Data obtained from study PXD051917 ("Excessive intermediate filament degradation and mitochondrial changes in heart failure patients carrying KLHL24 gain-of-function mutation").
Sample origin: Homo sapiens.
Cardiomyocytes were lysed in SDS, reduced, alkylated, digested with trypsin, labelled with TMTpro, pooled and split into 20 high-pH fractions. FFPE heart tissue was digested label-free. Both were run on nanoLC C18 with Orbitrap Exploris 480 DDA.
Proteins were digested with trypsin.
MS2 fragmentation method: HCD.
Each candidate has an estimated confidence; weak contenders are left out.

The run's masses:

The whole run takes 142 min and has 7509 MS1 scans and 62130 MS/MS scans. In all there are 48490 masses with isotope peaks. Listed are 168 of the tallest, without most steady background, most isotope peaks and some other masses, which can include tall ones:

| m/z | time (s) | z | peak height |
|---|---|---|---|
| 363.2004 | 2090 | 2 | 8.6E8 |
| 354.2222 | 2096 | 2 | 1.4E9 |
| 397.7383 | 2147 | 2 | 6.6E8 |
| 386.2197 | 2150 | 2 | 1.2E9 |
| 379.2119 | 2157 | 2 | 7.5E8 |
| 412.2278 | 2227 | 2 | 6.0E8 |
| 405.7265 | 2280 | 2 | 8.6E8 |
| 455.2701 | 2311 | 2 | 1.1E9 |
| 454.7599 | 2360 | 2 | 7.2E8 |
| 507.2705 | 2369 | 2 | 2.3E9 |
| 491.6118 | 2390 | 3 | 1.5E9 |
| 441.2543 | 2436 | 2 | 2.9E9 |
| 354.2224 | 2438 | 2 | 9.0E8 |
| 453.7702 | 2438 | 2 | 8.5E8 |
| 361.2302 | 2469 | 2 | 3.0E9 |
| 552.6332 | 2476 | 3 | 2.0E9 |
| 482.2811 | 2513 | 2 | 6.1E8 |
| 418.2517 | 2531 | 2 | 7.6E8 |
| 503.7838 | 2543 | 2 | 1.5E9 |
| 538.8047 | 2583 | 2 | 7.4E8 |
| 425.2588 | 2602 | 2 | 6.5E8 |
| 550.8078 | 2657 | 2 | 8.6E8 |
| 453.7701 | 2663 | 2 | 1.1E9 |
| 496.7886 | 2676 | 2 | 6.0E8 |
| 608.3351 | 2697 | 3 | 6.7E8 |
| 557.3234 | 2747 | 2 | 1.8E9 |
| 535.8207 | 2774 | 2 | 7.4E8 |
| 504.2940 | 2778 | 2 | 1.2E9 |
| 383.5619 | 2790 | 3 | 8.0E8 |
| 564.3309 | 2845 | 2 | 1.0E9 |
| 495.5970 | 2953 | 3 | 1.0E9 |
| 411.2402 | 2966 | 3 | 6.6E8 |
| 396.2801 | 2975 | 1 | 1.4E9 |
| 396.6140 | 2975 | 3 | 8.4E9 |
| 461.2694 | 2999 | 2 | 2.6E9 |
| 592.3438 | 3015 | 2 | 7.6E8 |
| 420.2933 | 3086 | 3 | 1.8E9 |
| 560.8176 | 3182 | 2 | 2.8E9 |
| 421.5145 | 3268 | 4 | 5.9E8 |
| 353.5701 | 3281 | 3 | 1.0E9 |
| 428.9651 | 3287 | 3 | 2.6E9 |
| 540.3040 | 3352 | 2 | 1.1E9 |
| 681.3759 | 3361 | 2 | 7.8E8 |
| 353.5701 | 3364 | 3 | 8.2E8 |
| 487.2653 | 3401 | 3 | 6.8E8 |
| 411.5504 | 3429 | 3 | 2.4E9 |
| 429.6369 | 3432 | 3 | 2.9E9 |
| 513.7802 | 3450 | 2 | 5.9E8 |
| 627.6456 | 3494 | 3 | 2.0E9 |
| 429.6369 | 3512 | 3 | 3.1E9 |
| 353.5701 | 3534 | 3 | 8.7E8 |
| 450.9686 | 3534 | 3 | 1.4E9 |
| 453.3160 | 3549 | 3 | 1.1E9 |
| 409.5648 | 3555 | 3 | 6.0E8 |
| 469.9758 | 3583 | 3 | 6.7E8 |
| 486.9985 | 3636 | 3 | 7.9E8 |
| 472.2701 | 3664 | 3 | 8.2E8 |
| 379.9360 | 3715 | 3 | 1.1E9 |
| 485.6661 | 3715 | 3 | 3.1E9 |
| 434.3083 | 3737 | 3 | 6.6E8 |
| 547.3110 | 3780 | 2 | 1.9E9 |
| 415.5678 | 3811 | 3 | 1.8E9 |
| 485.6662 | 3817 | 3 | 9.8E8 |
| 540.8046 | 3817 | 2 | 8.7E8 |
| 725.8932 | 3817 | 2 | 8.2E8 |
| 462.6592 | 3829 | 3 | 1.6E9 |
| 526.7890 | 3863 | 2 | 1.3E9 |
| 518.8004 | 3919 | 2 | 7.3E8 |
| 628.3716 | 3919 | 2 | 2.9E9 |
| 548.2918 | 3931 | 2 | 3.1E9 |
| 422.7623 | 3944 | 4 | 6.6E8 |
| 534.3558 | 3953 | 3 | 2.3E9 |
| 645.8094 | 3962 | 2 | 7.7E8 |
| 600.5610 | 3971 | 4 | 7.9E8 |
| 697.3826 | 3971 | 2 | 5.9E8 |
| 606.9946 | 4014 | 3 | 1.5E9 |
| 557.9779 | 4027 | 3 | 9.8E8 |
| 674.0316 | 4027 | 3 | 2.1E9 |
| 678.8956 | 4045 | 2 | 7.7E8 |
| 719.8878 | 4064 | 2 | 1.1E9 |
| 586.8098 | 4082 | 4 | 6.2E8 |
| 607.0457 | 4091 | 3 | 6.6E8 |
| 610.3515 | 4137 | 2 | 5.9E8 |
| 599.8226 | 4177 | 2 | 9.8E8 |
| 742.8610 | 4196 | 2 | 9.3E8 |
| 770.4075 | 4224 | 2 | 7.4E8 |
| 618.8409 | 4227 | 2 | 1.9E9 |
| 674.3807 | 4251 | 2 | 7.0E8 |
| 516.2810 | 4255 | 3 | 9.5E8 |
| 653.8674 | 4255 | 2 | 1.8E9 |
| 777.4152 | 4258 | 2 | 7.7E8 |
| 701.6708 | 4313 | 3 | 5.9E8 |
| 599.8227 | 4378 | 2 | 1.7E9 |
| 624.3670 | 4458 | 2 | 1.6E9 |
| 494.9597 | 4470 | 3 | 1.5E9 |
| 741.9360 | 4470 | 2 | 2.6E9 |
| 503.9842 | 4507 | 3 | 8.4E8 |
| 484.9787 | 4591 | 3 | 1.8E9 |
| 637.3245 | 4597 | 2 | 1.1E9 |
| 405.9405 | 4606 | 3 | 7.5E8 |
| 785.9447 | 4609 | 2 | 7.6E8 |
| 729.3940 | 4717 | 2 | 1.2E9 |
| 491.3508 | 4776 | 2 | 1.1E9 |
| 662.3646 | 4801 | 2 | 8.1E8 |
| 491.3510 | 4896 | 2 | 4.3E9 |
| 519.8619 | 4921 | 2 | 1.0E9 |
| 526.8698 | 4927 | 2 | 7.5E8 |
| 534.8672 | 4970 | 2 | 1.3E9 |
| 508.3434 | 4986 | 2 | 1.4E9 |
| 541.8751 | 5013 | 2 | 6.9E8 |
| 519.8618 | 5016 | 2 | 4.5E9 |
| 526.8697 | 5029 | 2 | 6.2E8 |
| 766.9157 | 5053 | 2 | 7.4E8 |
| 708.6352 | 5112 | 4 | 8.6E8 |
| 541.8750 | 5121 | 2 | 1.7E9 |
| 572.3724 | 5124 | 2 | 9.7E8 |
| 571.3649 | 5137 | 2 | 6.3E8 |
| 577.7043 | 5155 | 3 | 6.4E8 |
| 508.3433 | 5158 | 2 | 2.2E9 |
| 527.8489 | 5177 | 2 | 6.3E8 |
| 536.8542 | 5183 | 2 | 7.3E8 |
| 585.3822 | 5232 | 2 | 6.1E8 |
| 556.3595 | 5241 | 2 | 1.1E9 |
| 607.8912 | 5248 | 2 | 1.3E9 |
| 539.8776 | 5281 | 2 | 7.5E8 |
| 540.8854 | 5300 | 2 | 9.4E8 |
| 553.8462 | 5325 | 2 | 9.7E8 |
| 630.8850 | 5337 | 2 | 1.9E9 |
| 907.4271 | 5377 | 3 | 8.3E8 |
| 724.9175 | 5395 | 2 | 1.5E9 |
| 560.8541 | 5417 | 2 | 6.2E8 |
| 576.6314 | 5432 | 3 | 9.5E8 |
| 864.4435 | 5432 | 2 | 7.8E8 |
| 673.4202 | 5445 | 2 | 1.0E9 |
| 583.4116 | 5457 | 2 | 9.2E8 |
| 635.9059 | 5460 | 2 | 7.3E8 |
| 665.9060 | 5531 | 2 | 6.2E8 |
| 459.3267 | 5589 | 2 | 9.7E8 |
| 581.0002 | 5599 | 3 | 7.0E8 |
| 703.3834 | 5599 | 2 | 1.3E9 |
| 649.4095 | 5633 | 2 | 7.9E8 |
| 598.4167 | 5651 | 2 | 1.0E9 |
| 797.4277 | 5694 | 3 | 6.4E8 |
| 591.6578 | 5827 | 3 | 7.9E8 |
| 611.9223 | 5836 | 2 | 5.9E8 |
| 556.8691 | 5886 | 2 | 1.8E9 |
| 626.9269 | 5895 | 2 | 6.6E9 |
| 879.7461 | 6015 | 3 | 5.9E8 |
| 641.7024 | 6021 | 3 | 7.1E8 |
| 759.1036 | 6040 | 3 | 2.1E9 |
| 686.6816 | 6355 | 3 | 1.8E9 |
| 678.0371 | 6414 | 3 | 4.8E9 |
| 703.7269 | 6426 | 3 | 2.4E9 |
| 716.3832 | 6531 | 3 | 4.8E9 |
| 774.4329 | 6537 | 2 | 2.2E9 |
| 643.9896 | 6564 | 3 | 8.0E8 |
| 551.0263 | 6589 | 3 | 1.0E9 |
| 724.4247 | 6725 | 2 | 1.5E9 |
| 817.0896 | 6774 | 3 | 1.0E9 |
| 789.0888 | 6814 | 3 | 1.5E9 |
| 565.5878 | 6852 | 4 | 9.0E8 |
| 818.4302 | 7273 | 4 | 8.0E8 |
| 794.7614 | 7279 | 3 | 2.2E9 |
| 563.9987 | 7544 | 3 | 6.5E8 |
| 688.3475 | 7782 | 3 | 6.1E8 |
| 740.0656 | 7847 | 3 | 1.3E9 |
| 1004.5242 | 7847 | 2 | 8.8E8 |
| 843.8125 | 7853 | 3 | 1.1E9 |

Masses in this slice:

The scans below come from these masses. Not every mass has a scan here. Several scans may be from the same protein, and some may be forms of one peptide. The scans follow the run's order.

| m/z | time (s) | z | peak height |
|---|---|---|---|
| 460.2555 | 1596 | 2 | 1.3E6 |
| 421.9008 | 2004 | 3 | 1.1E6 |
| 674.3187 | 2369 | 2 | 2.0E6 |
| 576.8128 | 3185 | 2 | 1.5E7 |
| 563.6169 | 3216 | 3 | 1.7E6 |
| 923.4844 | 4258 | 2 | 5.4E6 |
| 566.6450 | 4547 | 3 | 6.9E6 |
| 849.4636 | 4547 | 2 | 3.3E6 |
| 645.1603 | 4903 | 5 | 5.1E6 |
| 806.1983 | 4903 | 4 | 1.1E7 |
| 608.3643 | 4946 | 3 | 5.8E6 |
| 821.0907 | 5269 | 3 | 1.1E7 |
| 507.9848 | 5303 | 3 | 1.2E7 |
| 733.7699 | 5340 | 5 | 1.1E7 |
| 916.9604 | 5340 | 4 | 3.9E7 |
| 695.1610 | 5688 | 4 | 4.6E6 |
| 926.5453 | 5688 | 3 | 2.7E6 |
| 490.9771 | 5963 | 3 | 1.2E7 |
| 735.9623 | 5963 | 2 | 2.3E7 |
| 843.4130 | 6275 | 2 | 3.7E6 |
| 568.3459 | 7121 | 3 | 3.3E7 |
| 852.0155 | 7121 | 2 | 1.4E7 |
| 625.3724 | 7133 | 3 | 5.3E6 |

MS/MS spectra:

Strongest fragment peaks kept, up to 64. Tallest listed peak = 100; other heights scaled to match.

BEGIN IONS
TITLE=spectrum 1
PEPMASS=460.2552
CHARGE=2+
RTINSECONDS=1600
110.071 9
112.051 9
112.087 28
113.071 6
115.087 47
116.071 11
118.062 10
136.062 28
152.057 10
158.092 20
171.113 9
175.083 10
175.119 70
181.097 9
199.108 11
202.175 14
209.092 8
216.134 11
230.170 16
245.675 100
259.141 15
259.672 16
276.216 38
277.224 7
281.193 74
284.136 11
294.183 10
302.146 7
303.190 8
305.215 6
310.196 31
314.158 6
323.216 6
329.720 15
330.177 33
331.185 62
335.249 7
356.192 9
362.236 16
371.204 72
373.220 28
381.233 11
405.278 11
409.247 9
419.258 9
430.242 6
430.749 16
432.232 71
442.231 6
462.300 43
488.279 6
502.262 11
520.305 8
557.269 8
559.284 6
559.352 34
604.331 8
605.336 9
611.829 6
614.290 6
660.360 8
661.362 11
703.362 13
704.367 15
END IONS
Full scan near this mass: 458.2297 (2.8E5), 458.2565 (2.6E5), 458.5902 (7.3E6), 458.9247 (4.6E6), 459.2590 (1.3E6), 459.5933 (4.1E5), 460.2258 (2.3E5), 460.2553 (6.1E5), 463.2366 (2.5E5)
Potential peptides: none found

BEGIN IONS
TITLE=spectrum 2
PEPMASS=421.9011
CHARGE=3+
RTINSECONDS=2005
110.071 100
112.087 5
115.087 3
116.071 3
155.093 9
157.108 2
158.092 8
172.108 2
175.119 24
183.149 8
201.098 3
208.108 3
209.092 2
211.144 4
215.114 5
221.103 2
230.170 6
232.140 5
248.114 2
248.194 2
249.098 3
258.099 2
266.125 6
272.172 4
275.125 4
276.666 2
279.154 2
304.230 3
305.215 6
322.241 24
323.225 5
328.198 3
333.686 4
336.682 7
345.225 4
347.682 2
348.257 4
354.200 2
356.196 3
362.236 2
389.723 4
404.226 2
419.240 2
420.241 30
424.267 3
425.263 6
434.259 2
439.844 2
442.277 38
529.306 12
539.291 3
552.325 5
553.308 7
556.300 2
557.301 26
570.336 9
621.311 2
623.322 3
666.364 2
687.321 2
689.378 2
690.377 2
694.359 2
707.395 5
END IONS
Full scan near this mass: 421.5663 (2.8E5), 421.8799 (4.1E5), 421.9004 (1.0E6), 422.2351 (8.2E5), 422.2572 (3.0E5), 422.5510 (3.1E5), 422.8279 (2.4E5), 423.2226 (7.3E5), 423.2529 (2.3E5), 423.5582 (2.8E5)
Potential peptides:
1. (+304.21)-DHHQPLGR - almost certain, 99%
Matched peaks: [(110.07, "imm H"), (442.28, "y4"), (420.24, "b1"), (557.30, "b2"), (175.12, "y1"), (529.31, "a2"), (570.34, "y5"), (183.15, "int(PL-CO)"), (158.09, "y1-NH3"), (553.31, "y5-NH3"), (305.22, "tag ion"), (266.13, "int(HQ)"), (707.40, "y6"), (215.11, "y2-NH3"), (112.09, "imm R-NH3"), (232.14, "y2"), (345.23, "y3"), (275.13, "int(HH)"), (211.14, "int(PL)"), (539.29, "b2-H2O"), (328.20, "y3-NH3"), (424.27, "y4-H2O"), (347.68, "b3²⁺"), (279.15, "b2²⁺"), (354.20, "y6²⁺"), (666.36, "a3"), (694.36, "b3"), (157.11, "y1-H2O")]

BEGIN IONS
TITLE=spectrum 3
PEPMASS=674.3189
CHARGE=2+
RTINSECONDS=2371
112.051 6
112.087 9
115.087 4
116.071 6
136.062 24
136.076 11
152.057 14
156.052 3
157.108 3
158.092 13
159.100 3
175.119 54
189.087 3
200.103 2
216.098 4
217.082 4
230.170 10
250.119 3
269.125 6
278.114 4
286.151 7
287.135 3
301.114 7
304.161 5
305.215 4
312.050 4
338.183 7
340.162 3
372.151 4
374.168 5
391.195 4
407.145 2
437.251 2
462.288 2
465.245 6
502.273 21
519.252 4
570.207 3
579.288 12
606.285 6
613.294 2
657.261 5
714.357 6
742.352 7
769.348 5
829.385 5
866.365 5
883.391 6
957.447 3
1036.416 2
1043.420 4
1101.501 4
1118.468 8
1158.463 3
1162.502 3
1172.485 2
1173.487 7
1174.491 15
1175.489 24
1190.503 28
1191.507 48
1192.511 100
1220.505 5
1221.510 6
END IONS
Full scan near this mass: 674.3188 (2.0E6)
Potential peptides:
1. (+304.21)-C(+57.02)NYSQSER - almost certain, 99%
Matched peaks: [(175.12, "y1"), (158.09, "y1-NH3"), (579.29, "b2"), (136.08, "imm Y"), (112.09, "imm R-NH3"), (742.35, "b3"), (286.15, "y2-H2O"), (883.39, "y7"), (606.29, "y5"), (465.25, "b1"), (714.36, "a3"), (829.39, "b4"), (304.16, "y2"), (374.17, "y3-NH3"), (769.35, "y6"), (866.37, "y7-NH3"), (305.22, "tag ion"), (519.25, "y4"), (391.20, "y3"), (957.45, "b5"), (287.14, "y2-NH3"), (157.11, "y1-H2O"), (437.25, "a1")]

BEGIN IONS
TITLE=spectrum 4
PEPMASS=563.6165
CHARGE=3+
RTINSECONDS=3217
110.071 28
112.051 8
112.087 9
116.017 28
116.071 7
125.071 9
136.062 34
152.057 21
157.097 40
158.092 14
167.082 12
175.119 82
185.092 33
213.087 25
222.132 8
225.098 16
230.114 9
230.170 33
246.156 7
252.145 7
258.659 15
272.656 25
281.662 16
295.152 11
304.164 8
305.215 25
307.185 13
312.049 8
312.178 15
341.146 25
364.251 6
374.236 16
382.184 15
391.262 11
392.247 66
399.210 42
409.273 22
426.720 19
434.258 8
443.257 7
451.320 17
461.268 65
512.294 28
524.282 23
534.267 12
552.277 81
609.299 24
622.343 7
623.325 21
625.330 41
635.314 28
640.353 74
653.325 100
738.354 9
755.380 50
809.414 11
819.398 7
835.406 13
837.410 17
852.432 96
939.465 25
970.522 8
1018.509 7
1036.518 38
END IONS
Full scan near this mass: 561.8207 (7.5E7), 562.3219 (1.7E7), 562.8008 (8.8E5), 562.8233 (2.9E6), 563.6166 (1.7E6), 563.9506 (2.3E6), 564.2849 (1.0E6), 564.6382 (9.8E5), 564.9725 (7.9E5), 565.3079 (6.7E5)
Potential peptides:
1. (+304.21)-SC(+57.02)TPSPDQISHR - almost certain, 99%
Matched peaks: [(653.33, "b3"), (852.43, "y7"), (175.12, "y1"), (552.28, "b2"), (640.35, "y5"), (392.25, "b1"), (755.38, "y6"), (399.21, "y3"), (625.33, "a3"), (157.10, "int(PS-CO)"), (1036.52, "y9"), (185.09, "int(PS)"), (512.29, "y4"), (635.31, "b3-H2O"), (110.07, "imm H"), (341.15, "int(PDQ)"), (939.47, "y8"), (305.22, "tag ion"), (213.09, "int(PD)"), (524.28, "a2"), (623.33, "y5-NH3"), (426.72, "y7²⁺"), (837.41, "b5"), (225.10, "int(SH)"), (312.18, "y2"), (382.18, "y3-NH3"), (158.09, "y1-NH3"), (835.41, "y7-NH3"), (534.27, "b2-H2O"), (167.08, "int(PS-H2O)"), (295.15, "y2-NH3"), (809.41, "a5"), (738.35, "y6-NH3"), (112.09, "imm R-NH3"), (622.34, "y5-H2O"), (1018.51, "y9-H2O"), (819.40, "b5-H2O"), (364.25, "a1")]

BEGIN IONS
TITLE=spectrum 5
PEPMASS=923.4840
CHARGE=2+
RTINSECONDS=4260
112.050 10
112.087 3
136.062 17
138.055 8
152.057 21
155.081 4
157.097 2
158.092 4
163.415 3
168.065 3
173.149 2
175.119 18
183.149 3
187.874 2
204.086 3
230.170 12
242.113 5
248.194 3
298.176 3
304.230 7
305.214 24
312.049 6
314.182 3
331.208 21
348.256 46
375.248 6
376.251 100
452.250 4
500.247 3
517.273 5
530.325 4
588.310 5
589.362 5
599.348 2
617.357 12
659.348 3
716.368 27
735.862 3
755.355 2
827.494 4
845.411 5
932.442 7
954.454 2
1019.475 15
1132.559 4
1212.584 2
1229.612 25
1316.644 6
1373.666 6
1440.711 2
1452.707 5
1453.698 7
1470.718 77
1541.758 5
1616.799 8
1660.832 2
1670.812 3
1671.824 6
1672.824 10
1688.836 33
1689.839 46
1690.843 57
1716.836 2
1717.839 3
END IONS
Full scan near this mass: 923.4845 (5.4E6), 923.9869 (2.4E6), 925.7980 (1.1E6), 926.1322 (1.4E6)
Potential peptides:
1. (+304.21)-APGSPLSSEGAAGEGVR - almost certain, 99%
Matched peaks: [(376.25, "b1"), (1470.72, "y16"), (348.26, "a1"), (716.37, "y8"), (1229.61, "y13"), (305.21, "tag ion"), (331.21, "y3"), (175.12, "y1"), (1019.48, "y11"), (617.36, "b4"), (1453.70, "y16-NH3"), (932.44, "y10"), (1373.67, "y15"), (1316.64, "y14"), (1452.71, "y16-H2O"), (589.36, "a4"), (517.27, "y5"), (845.41, "y9"), (242.11, "int(PGS)"), (588.31, "y6"), (530.33, "b3"), (452.25, "int(PGSPL)"), (827.49, "b6"), (1132.56, "y12"), (155.08, "int(PG)"), (158.09, "y1-NH3"), (298.18, "int(SPL)"), (112.09, "imm R-NH3"), (314.18, "y3-NH3"), (659.35, "y7"), (735.86, "y16²⁺"), (500.25, "y5-NH3"), (599.35, "b4-H2O"), (1212.58, "y13-NH3"), (157.10, "int(GV)")]

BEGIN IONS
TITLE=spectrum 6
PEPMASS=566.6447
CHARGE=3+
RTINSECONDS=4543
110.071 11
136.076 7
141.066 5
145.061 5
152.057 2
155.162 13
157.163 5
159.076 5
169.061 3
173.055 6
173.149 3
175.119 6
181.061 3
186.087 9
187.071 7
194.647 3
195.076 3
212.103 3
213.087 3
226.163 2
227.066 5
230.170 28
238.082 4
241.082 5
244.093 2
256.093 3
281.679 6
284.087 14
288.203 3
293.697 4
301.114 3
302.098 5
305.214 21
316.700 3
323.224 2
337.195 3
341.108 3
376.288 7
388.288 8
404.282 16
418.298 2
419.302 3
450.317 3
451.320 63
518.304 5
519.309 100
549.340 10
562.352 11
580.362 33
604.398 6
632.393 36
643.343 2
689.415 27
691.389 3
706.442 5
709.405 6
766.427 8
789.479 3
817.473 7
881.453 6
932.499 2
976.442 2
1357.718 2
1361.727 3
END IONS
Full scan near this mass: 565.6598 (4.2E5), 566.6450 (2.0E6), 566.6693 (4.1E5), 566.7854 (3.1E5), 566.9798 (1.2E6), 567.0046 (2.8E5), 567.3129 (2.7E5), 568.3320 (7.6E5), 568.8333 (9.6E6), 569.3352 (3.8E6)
Potential peptides:
1. (+304.21)-VDLGQN(+0.98)GEEK(+304.21) - almost certain, 99%
Matched peaks: [(519.31, "b2"), (451.32, "y1"), (632.39, "b3"), (580.36, "y2"), (689.42, "b4"), (305.21, "tag ion"), (404.28, "b1"), (284.09, "int(N(+0.98)GE-H2O)"), (562.35, "y2-H2O"), (186.09, "int(GQ)"), (766.43, "y4"), (187.07, "int(GE)"), (817.47, "b5"), (376.29, "a1"), (173.06, "int(N(+0.98)G)"), (881.45, "y5"), (604.40, "a3"), (709.41, "y3"), (281.68, "y2-H2O²⁺"), (145.06, "int(N(+0.98)G-CO)"), (302.10, "int(N(+0.98)GE)"), (159.08, "int(GE-CO)"), (789.48, "a5"), (169.06, "int(GE-H2O)"), (301.11, "int(GQN(+0.98))"), (691.39, "y3-H2O"), (226.16, "y1²⁺"), (932.50, "b6"), (244.09, "int(QN(+0.98))")]

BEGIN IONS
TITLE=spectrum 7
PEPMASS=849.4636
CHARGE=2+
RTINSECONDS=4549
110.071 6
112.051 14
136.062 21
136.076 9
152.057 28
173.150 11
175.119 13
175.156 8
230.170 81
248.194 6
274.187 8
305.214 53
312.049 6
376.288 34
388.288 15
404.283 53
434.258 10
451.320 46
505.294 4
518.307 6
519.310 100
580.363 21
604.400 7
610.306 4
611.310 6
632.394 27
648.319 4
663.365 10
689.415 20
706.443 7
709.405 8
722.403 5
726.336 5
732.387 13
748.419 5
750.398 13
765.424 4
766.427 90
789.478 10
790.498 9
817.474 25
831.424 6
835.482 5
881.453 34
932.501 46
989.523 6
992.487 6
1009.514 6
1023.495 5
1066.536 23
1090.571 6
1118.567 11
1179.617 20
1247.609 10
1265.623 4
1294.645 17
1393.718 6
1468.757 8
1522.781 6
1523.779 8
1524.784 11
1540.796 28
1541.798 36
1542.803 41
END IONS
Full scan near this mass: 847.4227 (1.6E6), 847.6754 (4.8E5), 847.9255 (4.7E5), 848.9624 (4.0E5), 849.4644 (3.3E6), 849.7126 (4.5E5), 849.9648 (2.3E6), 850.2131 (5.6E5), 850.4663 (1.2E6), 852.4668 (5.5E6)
Same neutral mass as scan 6, at another charge and at about the same time. The peaks in common include that scan's b4, b5, b6, y1, y2, y3, y4 and y5.
Potential peptides:
1. (+304.21)-VDLGQN(+0.98)GEEK(+304.21) - almost certain, 99%
Matched peaks: [(519.31, "b2"), (766.43, "y4"), (305.21, "tag ion"), (404.28, "b1"), (932.50, "b6"), (451.32, "y1"), (376.29, "a1"), (881.45, "y5"), (632.39, "b3"), (817.47, "b5"), (1066.54, "y7"), (580.36, "y2"), (689.42, "b4"), (1179.62, "y8"), (1294.65, "y9"), (1118.57, "b8"), (789.48, "a5"), (1247.61, "b9"), (709.41, "y3"), (604.40, "a3"), (1009.51, "y6"), (1090.57, "a8"), (989.52, "b7"), (992.49, "y6-NH3"), (748.42, "y4-H2O")]

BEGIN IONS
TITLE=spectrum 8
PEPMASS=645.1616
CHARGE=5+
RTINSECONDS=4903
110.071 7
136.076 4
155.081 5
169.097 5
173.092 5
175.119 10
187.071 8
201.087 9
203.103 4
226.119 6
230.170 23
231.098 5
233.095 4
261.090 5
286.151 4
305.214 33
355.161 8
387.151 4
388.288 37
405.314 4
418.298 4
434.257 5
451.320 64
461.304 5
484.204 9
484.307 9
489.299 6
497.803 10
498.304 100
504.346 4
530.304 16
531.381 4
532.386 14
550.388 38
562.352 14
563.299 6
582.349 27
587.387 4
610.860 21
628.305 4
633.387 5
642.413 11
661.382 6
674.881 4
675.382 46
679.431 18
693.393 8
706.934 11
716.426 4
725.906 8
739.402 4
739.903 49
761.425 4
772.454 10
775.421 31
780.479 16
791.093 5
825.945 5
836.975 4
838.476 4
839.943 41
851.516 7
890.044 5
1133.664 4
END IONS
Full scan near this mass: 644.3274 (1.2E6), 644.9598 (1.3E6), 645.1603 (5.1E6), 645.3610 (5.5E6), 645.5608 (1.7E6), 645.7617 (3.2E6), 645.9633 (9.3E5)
Potential peptides:
1. (+304.21)-EEK(+304.21)PAGEEAEMEK(+304.21)ATEVK(+304.21) - almost certain, 99%
Matched peaks: [(498.30, "b3²⁺"), (451.32, "y1"), (739.90, "b8²⁺"), (675.38, "b7²⁺"), (839.94, "b10²⁺"), (550.39, "y2"), (305.21, "tag ion"), (775.42, "b9²⁺"), (582.35, "b5²⁺"), (610.86, "b6²⁺"), (679.43, "y3"), (780.48, "y4"), (562.35, "int(EK(+304.21))"), (706.93, "y7²⁺"), (642.41, "y6²⁺"), (772.45, "y8²⁺"), (201.09, "int(EA)"), (484.20, "int(PAGEE)"), (355.16, "int(PAGE)"), (187.07, "int(GE)"), (693.39, "int(MEK(+304.21))"), (851.52, "y5"), (226.12, "int(PAG)"), (563.30, "b2"), (489.30, "b3-H2O²⁺"), (791.09, "b13³⁺"), (434.26, "b1"), (231.10, "int(TE)"), (261.09, "int(EM)"), (173.09, "int(AT)"), (633.39, "int(EK(+304.21)A)"), (155.08, "int(AT-H2O)"), (169.10, "int(PA)"), (233.10, "int(EM-CO)"), (836.98, "y9²⁺"), (203.10, "int(TE-CO)"), (504.35, "int(K(+304.21)A)"), (387.15, "int(AGEE)")]

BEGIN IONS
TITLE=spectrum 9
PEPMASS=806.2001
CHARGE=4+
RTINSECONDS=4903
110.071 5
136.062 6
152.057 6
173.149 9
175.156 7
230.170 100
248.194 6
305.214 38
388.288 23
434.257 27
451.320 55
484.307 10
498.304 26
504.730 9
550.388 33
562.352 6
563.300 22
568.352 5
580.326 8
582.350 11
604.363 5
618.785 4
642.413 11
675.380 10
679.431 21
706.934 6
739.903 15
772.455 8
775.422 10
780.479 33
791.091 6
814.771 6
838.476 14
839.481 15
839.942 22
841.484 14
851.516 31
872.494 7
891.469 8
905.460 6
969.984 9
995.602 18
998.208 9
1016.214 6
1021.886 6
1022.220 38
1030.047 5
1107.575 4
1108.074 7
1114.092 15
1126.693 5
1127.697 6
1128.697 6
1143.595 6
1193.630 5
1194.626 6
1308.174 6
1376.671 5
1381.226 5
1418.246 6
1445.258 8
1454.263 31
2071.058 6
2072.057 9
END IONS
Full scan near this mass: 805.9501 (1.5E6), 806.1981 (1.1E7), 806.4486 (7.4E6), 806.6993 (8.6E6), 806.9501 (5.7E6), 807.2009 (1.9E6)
Same neutral mass as scan 8, in a different charge state and at about the same time. Recurring here: that scan's y1, y2, y3, y4, y5, y6²⁺, y7²⁺ and y8²⁺.
Potential peptides:
1. (+304.21)-EEK(+304.21)PAGEEAEMEK(+304.21)ATEVK(+304.21) - almost certain, 99%
Matched peaks: [(451.32, "y1"), (305.21, "tag ion"), (780.48, "y4"), (550.39, "y2"), (851.52, "y5"), (434.26, "b1"), (498.30, "b3²⁺"), (839.94, "b10²⁺"), (563.30, "b2"), (679.43, "y3"), (995.60, "b3"), (1114.09, "y15²⁺"), (739.90, "b8²⁺"), (582.35, "b5²⁺"), (642.41, "y6²⁺"), (775.42, "b9²⁺"), (675.38, "b7²⁺"), (969.98, "b12²⁺"), (891.47, "b16³⁺"), (772.46, "y8²⁺"), (872.49, "y10²⁺"), (562.35, "int(EK(+304.21))"), (791.09, "b13³⁺"), (905.46, "b11²⁺"), (814.77, "b14³⁺"), (706.93, "y7²⁺"), (1030.05, "y13²⁺")]

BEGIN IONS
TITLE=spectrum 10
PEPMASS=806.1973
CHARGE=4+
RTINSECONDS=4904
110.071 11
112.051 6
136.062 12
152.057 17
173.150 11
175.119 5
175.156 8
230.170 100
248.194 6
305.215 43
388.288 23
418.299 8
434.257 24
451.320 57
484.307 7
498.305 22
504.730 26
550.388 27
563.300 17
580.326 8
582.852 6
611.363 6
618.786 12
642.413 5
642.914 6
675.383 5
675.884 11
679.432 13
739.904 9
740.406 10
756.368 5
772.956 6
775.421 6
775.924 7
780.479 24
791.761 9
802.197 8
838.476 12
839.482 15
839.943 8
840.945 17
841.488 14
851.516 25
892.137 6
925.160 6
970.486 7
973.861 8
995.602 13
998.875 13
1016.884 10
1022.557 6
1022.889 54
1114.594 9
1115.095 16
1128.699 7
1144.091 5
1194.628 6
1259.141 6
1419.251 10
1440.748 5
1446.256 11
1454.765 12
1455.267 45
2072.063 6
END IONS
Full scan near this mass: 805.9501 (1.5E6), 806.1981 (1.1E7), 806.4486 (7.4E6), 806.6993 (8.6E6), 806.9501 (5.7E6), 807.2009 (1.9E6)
Same precursor as scan 9 and at about the same time. The peaks in common include scan 9's b9²⁺, b10²⁺, y1, y2, y3, y4, y5 and y6²⁺.
Potential peptides:
1. (+304.21)-EEK(+304.21)PAGEEAEMEK(+304.21)ATEVK(+304.21) - almost certain, 99%
Matched peaks: [(451.32, "y1"), (305.22, "tag ion"), (550.39, "y2"), (851.52, "y5"), (780.48, "y4"), (434.26, "b1"), (498.31, "b3²⁺"), (563.30, "b2"), (995.60, "b3"), (679.43, "y3"), (740.41, "b8²⁺ M+1"), (739.90, "b8²⁺"), (839.94, "b10²⁺"), (775.92, "b9²⁺ M+1"), (775.42, "b9²⁺"), (642.91, "y6²⁺ M+1"), (675.38, "b7²⁺"), (642.41, "y6²⁺")]

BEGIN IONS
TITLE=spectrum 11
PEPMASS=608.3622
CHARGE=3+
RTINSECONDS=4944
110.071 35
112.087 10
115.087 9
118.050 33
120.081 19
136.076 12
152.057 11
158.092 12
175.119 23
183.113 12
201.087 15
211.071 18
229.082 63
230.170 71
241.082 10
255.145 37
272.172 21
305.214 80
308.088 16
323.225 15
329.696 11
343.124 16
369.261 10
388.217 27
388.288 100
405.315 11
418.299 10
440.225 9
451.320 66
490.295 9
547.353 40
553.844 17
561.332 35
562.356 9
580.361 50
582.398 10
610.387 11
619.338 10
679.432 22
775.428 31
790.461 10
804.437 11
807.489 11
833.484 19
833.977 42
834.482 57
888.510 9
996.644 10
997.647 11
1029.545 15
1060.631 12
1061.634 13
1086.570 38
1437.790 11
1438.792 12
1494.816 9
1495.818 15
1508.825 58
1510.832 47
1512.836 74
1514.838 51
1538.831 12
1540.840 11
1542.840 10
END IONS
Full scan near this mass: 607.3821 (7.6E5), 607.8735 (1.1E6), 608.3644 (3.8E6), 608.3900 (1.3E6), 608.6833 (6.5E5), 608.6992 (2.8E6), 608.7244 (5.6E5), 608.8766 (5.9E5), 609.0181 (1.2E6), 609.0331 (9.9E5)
Potential peptides:
1. (+304.21)-K(+304.21)GPQSLFNAPR - highly likely, 90%
Matched peaks: [(305.21, "tag ion"), (1086.57, "y10"), (255.15, "y2-NH3"), (175.12, "y1"), (272.17, "y2"), (120.08, "imm F"), (553.84, "b5²⁺"), (1029.55, "y9"), (158.09, "y1-NH3"), (610.39, "b6²⁺"), (804.44, "y7"), (112.09, "imm R-NH3"), (369.26, "b1²⁺"), (440.23, "y4-NH3")]

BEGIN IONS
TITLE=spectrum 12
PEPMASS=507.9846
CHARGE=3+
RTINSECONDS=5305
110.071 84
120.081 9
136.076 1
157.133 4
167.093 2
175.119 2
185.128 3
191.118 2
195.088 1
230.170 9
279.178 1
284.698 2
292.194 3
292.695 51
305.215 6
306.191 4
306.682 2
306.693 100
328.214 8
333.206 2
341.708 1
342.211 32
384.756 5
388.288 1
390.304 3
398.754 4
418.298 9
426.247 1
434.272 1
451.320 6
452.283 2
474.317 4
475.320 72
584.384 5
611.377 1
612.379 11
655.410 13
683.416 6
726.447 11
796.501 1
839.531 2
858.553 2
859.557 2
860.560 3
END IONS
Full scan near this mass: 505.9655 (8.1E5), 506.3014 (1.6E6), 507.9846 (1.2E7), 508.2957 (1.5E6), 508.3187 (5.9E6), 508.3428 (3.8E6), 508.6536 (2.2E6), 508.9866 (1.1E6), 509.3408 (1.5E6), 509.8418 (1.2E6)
Potential peptides:
1. (+304.21)-LGHAIAFGK(+304.21) - almost certain, 99%
Matched peaks: [(306.69, "b3²⁺"), (110.07, "imm H"), (475.32, "b2"), (342.21, "b4²⁺"), (655.41, "y3"), (612.38, "b3"), (726.45, "y4"), (120.08, "imm F"), (418.30, "b1"), (683.42, "b4"), (451.32, "y1"), (305.22, "tag ion"), (584.38, "a3"), (157.13, "int(AI-CO)"), (398.75, "b5²⁺"), (185.13, "int(AI)"), (390.30, "a1"), (839.53, "y5"), (167.09, "int(GH-CO)"), (333.21, "b4-H2O²⁺"), (434.27, "b6²⁺"), (195.09, "int(GH)"), (796.50, "b5")]

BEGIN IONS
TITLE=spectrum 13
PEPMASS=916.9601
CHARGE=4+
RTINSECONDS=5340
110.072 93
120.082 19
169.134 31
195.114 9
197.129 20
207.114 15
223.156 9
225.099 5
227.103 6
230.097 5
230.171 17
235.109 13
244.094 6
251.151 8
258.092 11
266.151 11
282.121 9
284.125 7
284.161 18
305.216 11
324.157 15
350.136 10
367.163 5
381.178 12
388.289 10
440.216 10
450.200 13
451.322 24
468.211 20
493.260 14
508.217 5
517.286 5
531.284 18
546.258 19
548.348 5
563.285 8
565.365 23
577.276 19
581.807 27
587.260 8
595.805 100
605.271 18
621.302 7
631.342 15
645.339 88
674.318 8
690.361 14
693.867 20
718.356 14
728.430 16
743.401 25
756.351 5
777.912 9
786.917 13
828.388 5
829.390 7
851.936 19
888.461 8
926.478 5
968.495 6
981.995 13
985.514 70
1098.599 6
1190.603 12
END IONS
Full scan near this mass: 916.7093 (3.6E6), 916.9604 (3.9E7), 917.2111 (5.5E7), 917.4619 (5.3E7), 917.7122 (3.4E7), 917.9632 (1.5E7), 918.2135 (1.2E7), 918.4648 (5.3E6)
Potential peptides:
1. (+304.21)-SRPSEAEEVPVSFDQPPEGSHLPC(+57.02)YNK(+304.21) - almost certain, 99%
Matched peaks: [(595.81, "b8²⁺"), (110.07, "imm H"), (645.34, "b9²⁺"), (985.51, "y5"), (169.13, "int(VP-CO)"), (743.40, "b11²⁺"), (451.32, "y1"), (565.37, "y2"), (693.87, "b10²⁺"), (197.13, "int(VP)"), (468.21, "int(PPEGS)"), (546.26, "int(PVSFD)"), (120.08, "imm F"), (851.94, "y12²⁺"), (284.16, "int(PVS)"), (605.27, "int(PPEGSH)"), (531.28, "b7²⁺"), (728.43, "y3"), (324.16, "int(PPE)"), (207.11, "int(SF-CO)"), (493.26, "y5²⁺"), (690.36, "y9²⁺"), (786.92, "b12²⁺"), (235.11, "int(SF)"), (982.00, "b15²⁺"), (1190.60, "b8"), (381.18, "int(PPEG)"), (305.22, "tag ion"), (258.09, "int(PC(+57.02))"), (266.15, "int(PVS-H2O)"), (350.14, "int(SFD)"), (777.91, "b12-H2O²⁺"), (223.16, "int(HL-CO)"), (282.12, "int(GSH)"), (195.11, "int(PP)"), (674.32, "int(PVSFDQ)"), (251.15, "int(HL)"), (888.46, "y4"), (621.30, "int(PEGSHL)"), (284.13, "int(PEG)"), (227.10, "int(PE)"), (244.09, "int(DQ)"), (968.50, "y5-NH3"), (1098.60, "y6"), (548.35, "b2"), (225.10, "int(SH)"), (230.10, "int(PC(+57.02)-CO)"), (508.22, "int(PEGSH)")]

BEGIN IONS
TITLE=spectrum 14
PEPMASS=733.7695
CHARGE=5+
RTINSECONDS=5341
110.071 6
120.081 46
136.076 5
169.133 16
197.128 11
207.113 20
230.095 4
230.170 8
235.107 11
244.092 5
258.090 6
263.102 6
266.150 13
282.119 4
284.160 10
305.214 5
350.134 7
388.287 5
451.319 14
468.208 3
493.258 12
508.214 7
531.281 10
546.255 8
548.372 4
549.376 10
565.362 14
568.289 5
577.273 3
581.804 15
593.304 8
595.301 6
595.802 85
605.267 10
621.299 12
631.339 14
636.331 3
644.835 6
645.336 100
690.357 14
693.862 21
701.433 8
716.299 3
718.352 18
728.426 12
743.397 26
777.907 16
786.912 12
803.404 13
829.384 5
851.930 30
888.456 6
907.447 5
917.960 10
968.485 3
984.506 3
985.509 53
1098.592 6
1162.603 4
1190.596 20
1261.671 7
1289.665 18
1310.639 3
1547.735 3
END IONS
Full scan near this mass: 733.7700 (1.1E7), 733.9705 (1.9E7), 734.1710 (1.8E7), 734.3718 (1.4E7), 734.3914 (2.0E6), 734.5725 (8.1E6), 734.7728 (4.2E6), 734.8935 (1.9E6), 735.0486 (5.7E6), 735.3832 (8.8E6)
The same neutral mass as scan 13, at another charge and at about the same time. Recurring here: that scan's y2, y3, y4, y5, y5²⁺, y6, y9²⁺ and y12²⁺.
Potential peptides:
1. (+304.21)-SRPSEAEEVPVSFDQPPEGSHLPC(+57.02)YNK(+304.21) - almost certain, 99%
Matched peaks: [(645.34, "b9²⁺"), (595.80, "b8²⁺"), (985.51, "y5"), (120.08, "imm F"), (851.93, "y12²⁺"), (743.40, "b11²⁺"), (693.86, "b10²⁺"), (1190.60, "b8"), (207.11, "int(SF-CO)"), (1289.67, "b9"), (777.91, "b12-H2O²⁺"), (169.13, "int(VP-CO)"), (690.36, "y9²⁺"), (451.32, "y1"), (565.36, "y2"), (266.15, "int(PVS-H2O)"), (803.40, "y11²⁺"), (621.30, "int(PEGSHL)"), (786.91, "b12²⁺"), (728.43, "y3"), (493.26, "y5²⁺"), (235.11, "int(SF)"), (197.13, "int(VP)"), (284.16, "int(PVS)"), (605.27, "int(PPEGSH)"), (917.96, "b14²⁺"), (531.28, "b7²⁺"), (546.26, "int(PVSFD)"), (508.21, "int(PEGSH)"), (1261.67, "a9"), (350.13, "int(SFD)"), (110.07, "imm H"), (258.09, "int(PC(+57.02))"), (888.46, "y4"), (263.10, "int(FD)"), (1098.59, "y6"), (568.29, "y12³⁺"), (244.09, "int(DQ)"), (136.08, "imm Y"), (305.21, "tag ion"), (907.45, "y13-NH3²⁺"), (1162.60, "a8"), (230.10, "int(PC(+57.02)-CO)"), (282.12, "int(GSH)"), (968.49, "y5-NH3"), (636.33, "b9-H2O²⁺"), (468.21, "int(PPEGS)")]

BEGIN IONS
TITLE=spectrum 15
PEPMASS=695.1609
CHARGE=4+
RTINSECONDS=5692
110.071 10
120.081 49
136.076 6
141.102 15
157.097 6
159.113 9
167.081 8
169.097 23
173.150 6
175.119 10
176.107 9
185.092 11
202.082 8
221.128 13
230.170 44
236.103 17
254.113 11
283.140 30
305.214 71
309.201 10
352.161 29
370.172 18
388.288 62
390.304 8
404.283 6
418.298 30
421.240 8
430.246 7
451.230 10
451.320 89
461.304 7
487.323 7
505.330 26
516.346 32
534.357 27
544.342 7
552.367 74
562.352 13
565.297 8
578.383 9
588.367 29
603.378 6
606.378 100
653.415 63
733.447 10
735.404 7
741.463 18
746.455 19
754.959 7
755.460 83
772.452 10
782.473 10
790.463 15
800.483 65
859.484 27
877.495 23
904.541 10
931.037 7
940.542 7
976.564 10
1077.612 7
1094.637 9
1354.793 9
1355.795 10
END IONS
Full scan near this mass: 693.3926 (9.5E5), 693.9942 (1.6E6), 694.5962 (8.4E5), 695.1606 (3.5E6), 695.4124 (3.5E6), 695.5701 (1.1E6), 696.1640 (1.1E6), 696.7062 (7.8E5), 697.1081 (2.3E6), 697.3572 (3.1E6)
Potential peptides:
1. (+304.21)-LSTPSSVTK(+304.21)PANSVFTTK(+304.21) - almost certain, 99%
Matched peaks: [(606.38, "b3"), (451.32, "y1"), (755.46, "b9²⁺"), (552.37, "y2"), (305.21, "tag ion"), (800.48, "y4"), (653.42, "y3"), (120.08, "imm F"), (283.14, "int(PAN)"), (418.30, "b1"), (588.37, "b3-H2O"), (534.36, "y2-H2O"), (859.48, "b6-H2O"), (505.33, "b2"), (169.10, "int(PA)"), (877.50, "b6"), (746.46, "b9-H2O²⁺"), (370.17, "int(PANS)"), (141.10, "int(PA-CO)"), (790.46, "b5"), (185.09, "int(PS)"), (976.56, "b7"), (772.45, "b5-H2O"), (904.54, "int(PSSVTK(+304.21))"), (782.47, "y4-H2O"), (578.38, "a3"), (390.30, "a1"), (167.08, "int(PS-H2O)"), (202.08, "int(NS)"), (931.04, "b13-H2O²⁺"), (1077.61, "b8"), (487.32, "b2-H2O"), (157.10, "int(PS-CO)")]

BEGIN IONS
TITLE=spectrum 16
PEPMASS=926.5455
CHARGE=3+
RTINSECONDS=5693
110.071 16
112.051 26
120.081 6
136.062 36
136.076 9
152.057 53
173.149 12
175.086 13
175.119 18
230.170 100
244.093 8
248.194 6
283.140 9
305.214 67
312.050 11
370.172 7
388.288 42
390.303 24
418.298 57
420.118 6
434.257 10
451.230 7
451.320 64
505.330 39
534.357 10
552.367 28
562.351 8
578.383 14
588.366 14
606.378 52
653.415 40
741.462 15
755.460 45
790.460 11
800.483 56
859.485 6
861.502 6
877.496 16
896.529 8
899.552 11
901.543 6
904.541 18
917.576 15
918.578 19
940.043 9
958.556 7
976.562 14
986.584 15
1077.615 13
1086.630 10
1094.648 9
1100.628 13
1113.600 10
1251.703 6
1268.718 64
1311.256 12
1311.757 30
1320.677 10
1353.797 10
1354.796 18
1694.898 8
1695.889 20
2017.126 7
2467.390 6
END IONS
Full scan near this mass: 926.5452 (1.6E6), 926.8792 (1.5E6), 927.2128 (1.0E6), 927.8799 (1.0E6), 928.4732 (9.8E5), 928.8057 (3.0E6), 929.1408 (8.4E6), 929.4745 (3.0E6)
Same neutral mass as scan 15, in a different charge state and at about the same time. Shared peaks include that scan's b6, b7, b8, b9²⁺, y1, y2, y3 and y4.
Potential peptides:
1. (+304.21)-LSTPSSVTK(+304.21)PANSVFTTK(+304.21) - almost certain, 99%
Matched peaks: [(305.21, "tag ion"), (1268.72, "y9"), (451.32, "y1"), (418.30, "b1"), (800.48, "y4"), (606.38, "b3"), (755.46, "b9²⁺"), (653.42, "y3"), (505.33, "b2"), (552.37, "y2"), (390.30, "a1"), (904.54, "int(PSSVTK(+304.21))"), (877.50, "b6"), (986.58, "y6"), (588.37, "b3-H2O"), (976.56, "b7"), (578.38, "a3"), (1100.63, "y7"), (1077.62, "b8"), (790.46, "b5"), (899.55, "y5"), (534.36, "y2-H2O"), (1086.63, "y15²⁺"), (940.04, "b13²⁺"), (283.14, "int(PAN)"), (896.53, "b12²⁺"), (370.17, "int(PANS)"), (958.56, "b7-H2O"), (120.08, "imm F"), (901.54, "y11²⁺"), (859.49, "b6-H2O")]

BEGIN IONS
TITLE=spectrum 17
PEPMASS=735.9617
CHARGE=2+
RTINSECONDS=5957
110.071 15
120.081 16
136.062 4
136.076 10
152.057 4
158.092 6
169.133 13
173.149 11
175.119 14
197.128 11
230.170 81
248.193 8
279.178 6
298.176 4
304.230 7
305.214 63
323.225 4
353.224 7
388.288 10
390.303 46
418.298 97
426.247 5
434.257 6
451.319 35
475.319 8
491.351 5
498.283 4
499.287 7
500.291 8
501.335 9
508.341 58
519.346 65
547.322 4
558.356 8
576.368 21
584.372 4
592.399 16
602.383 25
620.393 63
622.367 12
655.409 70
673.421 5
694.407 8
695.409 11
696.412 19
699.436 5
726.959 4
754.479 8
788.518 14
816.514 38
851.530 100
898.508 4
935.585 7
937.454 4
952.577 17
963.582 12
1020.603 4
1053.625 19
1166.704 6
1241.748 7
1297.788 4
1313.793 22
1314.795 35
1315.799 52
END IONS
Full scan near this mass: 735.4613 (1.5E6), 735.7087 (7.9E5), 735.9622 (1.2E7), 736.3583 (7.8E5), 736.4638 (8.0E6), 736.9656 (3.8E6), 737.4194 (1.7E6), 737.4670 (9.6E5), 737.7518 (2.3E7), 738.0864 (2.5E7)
Potential peptides:
1. (+304.21)-LTTPVFGK(+304.21) - almost certain, 99%
Matched peaks: [(851.53, "y5"), (418.30, "b1"), (655.41, "y3"), (519.35, "b2"), (305.21, "tag ion"), (620.39, "b3"), (508.34, "y2"), (390.30, "a1"), (816.51, "b5"), (451.32, "y1"), (602.38, "b3-H2O"), (1053.63, "y7"), (952.58, "y6"), (592.40, "a3"), (120.08, "imm F"), (788.52, "a5"), (169.13, "int(PV-CO)"), (963.58, "b6"), (197.13, "int(PV)"), (501.34, "b2-H2O"), (754.48, "y4"), (935.59, "a6"), (491.35, "a2"), (699.44, "b4-H2O"), (726.96, "precursor-H2O²⁺"), (1020.60, "b7"), (298.18, "int(TPV)")]

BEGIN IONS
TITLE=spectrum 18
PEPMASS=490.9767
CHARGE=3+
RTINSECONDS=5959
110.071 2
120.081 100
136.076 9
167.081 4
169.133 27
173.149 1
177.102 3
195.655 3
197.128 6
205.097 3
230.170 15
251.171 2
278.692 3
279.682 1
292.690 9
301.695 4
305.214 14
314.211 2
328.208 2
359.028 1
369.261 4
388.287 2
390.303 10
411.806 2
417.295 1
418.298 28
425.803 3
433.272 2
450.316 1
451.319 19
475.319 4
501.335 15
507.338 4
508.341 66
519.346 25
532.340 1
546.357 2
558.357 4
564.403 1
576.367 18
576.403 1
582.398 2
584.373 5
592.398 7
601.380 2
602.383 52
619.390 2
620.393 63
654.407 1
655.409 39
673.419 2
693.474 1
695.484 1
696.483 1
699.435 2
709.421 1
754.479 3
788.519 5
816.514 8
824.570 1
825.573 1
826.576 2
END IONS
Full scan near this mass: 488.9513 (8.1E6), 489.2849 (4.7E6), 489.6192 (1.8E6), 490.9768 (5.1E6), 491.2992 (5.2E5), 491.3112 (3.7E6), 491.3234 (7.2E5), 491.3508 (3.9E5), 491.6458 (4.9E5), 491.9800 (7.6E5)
Same neutral mass as scan 17, at another charge and at about the same time. Shared peaks include scan 17's b1, b2, b3, b5, y1, y2, y3 and y4.
Potential peptides:
1. (+304.21)-LTTPVFGK(+304.21) - almost certain, 99%
Matched peaks: [(120.08, "imm F"), (508.34, "y2"), (620.39, "b3"), (602.38, "b3-H2O"), (655.41, "y3"), (418.30, "b1"), (169.13, "int(PV-CO)"), (519.35, "b2"), (451.32, "y1"), (501.34, "b2-H2O"), (305.21, "tag ion"), (390.30, "a1"), (816.51, "b5"), (592.40, "a3"), (197.13, "int(PV)"), (788.52, "a5"), (754.48, "y4"), (177.10, "int(FG-CO)"), (205.10, "int(FG)"), (328.21, "y3²⁺"), (699.44, "b4-H2O")]

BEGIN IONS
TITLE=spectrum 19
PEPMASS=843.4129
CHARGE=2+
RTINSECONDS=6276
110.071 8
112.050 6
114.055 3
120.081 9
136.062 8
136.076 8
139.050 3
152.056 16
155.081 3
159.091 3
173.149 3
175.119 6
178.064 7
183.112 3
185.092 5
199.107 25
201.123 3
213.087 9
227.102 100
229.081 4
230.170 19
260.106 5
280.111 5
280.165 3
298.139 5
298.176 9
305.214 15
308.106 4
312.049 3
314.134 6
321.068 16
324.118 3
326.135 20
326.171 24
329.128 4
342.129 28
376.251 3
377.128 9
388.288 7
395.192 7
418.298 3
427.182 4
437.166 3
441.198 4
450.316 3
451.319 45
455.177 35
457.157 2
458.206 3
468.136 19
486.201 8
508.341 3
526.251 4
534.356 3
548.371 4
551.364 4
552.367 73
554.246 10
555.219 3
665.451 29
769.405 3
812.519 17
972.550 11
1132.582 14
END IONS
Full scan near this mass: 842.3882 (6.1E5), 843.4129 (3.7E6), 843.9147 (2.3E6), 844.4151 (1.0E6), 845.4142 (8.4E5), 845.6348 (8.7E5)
Potential peptides:
1. (+42.01)-ADPEVC(+57.02)C(+57.02)FITK(+304.21) - almost certain, 99%
Matched peaks: [(552.37, "y2"), (451.32, "y1"), (455.18, "b4"), (665.45, "y3"), (342.13, "int(DPE)"), (326.17, "int(PEV)"), (326.14, "b3"), (468.14, "int(C(+57.02)C(+57.02)F)"), (812.52, "y4"), (305.21, "tag ion"), (1132.58, "y6"), (972.55, "y5"), (554.25, "b5"), (120.08, "imm F"), (486.20, "int(PEVC(+57.02))"), (298.14, "a3"), (441.20, "int(DPEV)"), (526.25, "a5"), (229.08, "b2"), (427.18, "a4"), (324.12, "int(DPE-H2O)"), (437.17, "b4-H2O"), (534.36, "y2-H2O"), (114.06, "b1")]

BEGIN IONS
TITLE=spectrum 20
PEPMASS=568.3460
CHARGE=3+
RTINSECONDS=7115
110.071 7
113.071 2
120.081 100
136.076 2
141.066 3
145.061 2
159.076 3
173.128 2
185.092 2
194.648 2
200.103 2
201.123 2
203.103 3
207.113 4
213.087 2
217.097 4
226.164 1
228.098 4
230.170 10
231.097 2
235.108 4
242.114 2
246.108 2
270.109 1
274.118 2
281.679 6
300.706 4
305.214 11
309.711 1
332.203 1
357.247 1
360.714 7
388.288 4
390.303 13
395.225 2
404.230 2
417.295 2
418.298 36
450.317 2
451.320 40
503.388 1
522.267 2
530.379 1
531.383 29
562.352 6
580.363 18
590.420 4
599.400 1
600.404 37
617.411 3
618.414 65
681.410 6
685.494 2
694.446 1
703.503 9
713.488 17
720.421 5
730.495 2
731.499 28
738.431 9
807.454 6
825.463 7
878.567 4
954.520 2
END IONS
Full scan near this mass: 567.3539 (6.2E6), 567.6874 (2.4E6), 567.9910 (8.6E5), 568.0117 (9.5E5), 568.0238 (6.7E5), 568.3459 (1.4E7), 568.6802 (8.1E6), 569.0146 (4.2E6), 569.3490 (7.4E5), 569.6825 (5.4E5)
Potential peptides:
1. (+304.21)-IISIFSGTEK(+304.21) - almost certain, 99%
Matched peaks: [(120.08, "imm F"), (618.41, "b3"), (451.32, "y1"), (600.40, "b3-H2O"), (418.30, "b1"), (531.38, "b2"), (731.50, "b4"), (580.36, "y2"), (713.49, "b4-H2O"), (390.30, "a1"), (305.21, "tag ion"), (738.43, "y4"), (703.50, "a4"), (825.46, "y5"), (360.71, "y4-H2O²⁺"), (681.41, "y3"), (562.35, "y2-H2O"), (281.68, "y2-H2O²⁺"), (807.45, "y5-H2O"), (720.42, "y4-H2O"), (207.11, "int(FS-CO)"), (878.57, "b5"), (228.10, "int(SGT-H2O)"), (235.11, "int(FS)"), (217.10, "int(FS-H2O)"), (590.42, "a3"), (203.10, "int(TE-CO)"), (159.08, "int(GT)"), (141.07, "int(GT-H2O)"), (145.06, "int(SG)"), (213.09, "int(TE-H2O)"), (246.11, "int(SGT)"), (173.13, "int(IS-CO)"), (404.23, "y5-H2O²⁺"), (231.10, "int(TE)"), (954.52, "y6-H2O"), (201.12, "int(IS)"), (503.39, "a2"), (226.16, "y1²⁺"), (332.20, "y3-H2O²⁺")]

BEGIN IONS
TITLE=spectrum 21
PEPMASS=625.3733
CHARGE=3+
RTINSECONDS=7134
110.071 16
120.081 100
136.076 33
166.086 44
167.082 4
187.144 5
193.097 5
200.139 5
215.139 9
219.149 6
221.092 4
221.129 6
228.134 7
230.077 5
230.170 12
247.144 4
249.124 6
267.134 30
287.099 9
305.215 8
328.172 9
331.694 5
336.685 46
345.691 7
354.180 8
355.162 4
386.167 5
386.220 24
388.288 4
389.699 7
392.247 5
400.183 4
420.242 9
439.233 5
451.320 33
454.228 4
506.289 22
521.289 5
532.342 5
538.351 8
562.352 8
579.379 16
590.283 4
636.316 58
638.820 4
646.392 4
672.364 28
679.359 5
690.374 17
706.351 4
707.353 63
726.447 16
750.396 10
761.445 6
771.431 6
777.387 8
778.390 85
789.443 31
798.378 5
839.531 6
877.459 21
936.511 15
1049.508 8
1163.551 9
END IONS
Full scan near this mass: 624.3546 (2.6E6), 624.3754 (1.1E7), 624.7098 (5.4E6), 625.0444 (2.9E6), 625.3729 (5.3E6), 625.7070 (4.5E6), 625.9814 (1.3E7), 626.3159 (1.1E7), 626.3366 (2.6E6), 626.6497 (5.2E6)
Potential peptides:
1. (+304.21)-SNPSVFVIFQK(+304.21) - almost certain, 99%
Matched peaks: [(120.08, "imm F"), (451.32, "y1"), (789.44, "b5"), (672.36, "b4-H2O"), (506.29, "b2"), (690.37, "b4"), (726.45, "y3"), (579.38, "y2"), (936.51, "b6"), (305.22, "tag ion"), (562.35, "y2-NH3"), (761.45, "a5"), (771.43, "b5-H2O"), (839.53, "y4"), (392.25, "b1")]

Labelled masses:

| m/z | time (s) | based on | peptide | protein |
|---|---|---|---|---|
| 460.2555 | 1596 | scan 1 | unlabelled | - |
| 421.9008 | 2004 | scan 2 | (+304.21)-DHHQPLGR | NOP2 |
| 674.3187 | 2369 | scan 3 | (+304.21)-C(+57.02)NYSQSER | ZC3HAV1 |
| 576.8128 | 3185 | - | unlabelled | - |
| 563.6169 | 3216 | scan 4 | (+304.21)-SC(+57.02)TPSPDQISHR | ZC3HAV1 |
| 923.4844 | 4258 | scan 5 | (+304.21)-APGSPLSSEGAAGEGVR | RCSD1 |
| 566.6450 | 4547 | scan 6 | (+304.21)-VDLGQN(+0.98)GEEK(+304.21) | RCSD1 |
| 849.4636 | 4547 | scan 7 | (+304.21)-VDLGQN(+0.98)GEEK(+304.21) | RCSD1 |
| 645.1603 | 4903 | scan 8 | (+304.21)-EEK(+304.21)PAGEEAEMEK(+304.21)ATEVK(+304.21) | RCSD1 |
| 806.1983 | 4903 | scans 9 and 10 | (+304.21)-EEK(+304.21)PAGEEAEMEK(+304.21)ATEVK(+304.21) | RCSD1 |
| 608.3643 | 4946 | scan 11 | (+304.21)-K(+304.21)GPQSLFNAPR | NOP2 |
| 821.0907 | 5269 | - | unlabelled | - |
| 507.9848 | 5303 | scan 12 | (+304.21)-LGHAIAFGK(+304.21) | CYP51A1 |
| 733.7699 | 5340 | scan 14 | (+304.21)-SRPSEAEEVPVSFDQPPEGSHLPC(+57.02)YNK(+304.21) | RCSD1 |
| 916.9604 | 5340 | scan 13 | (+304.21)-SRPSEAEEVPVSFDQPPEGSHLPC(+57.02)YNK(+304.21) | RCSD1 |
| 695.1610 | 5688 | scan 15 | (+304.21)-LSTPSSVTK(+304.21)PANSVFTTK(+304.21) | ZC3HAV1 |
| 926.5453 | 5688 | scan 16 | (+304.21)-LSTPSSVTK(+304.21)PANSVFTTK(+304.21) | ZC3HAV1 |
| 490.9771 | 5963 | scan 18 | (+304.21)-LTTPVFGK(+304.21) | CYP51A1 |
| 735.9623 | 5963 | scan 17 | (+304.21)-LTTPVFGK(+304.21) | CYP51A1 |
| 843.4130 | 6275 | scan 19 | (+42.01)-ADPEVC(+57.02)C(+57.02)FITK(+304.21) | ZC3HAV1 |
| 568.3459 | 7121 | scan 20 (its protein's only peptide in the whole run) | (+304.21)-IISIFSGTEK(+304.21) | PAK2 (rests on one peptide) |
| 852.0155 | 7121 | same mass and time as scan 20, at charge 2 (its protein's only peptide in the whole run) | (+304.21)-IISIFSGTEK(+304.21) | PAK2 (rests on one peptide) |
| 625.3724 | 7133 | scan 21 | (+304.21)-SNPSVFVIFQK(+304.21) | ZC3HAV1 |

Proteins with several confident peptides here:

- Scans 2 and 11: 2 peptides of 28S rRNA (cytosine(4447)-C(5))-methyltransferase (NOP2, P46087). These scans cover residues 92-102 and 744-751 of its 812 residues.
- Scans 3, 4, 15, 16, 19 and 21: 5 peptides of Zinc finger CCCH-type antiviral protein 1 (ZC3HAV1, Q7Z2W4). These scans cover residues 2-12, 96-103, 271-282, 589-606 and 872-882 of its 902 residues.
- Scans 5, 6, 7, 8, 9, 10, 13 and 14: 4 peptides of CapZ-interacting protein (RCSD1, Q6JBY9). These scans cover residues 58-67, 132-158, 213-229 and 301-318 of its 416 residues.
- Scans 12, 17 and 18: 2 peptides of Lanosterol 14-alpha demethylase (CYP51A1, Q16850). These scans cover residues 77-85 and 140-147 of its 509 residues.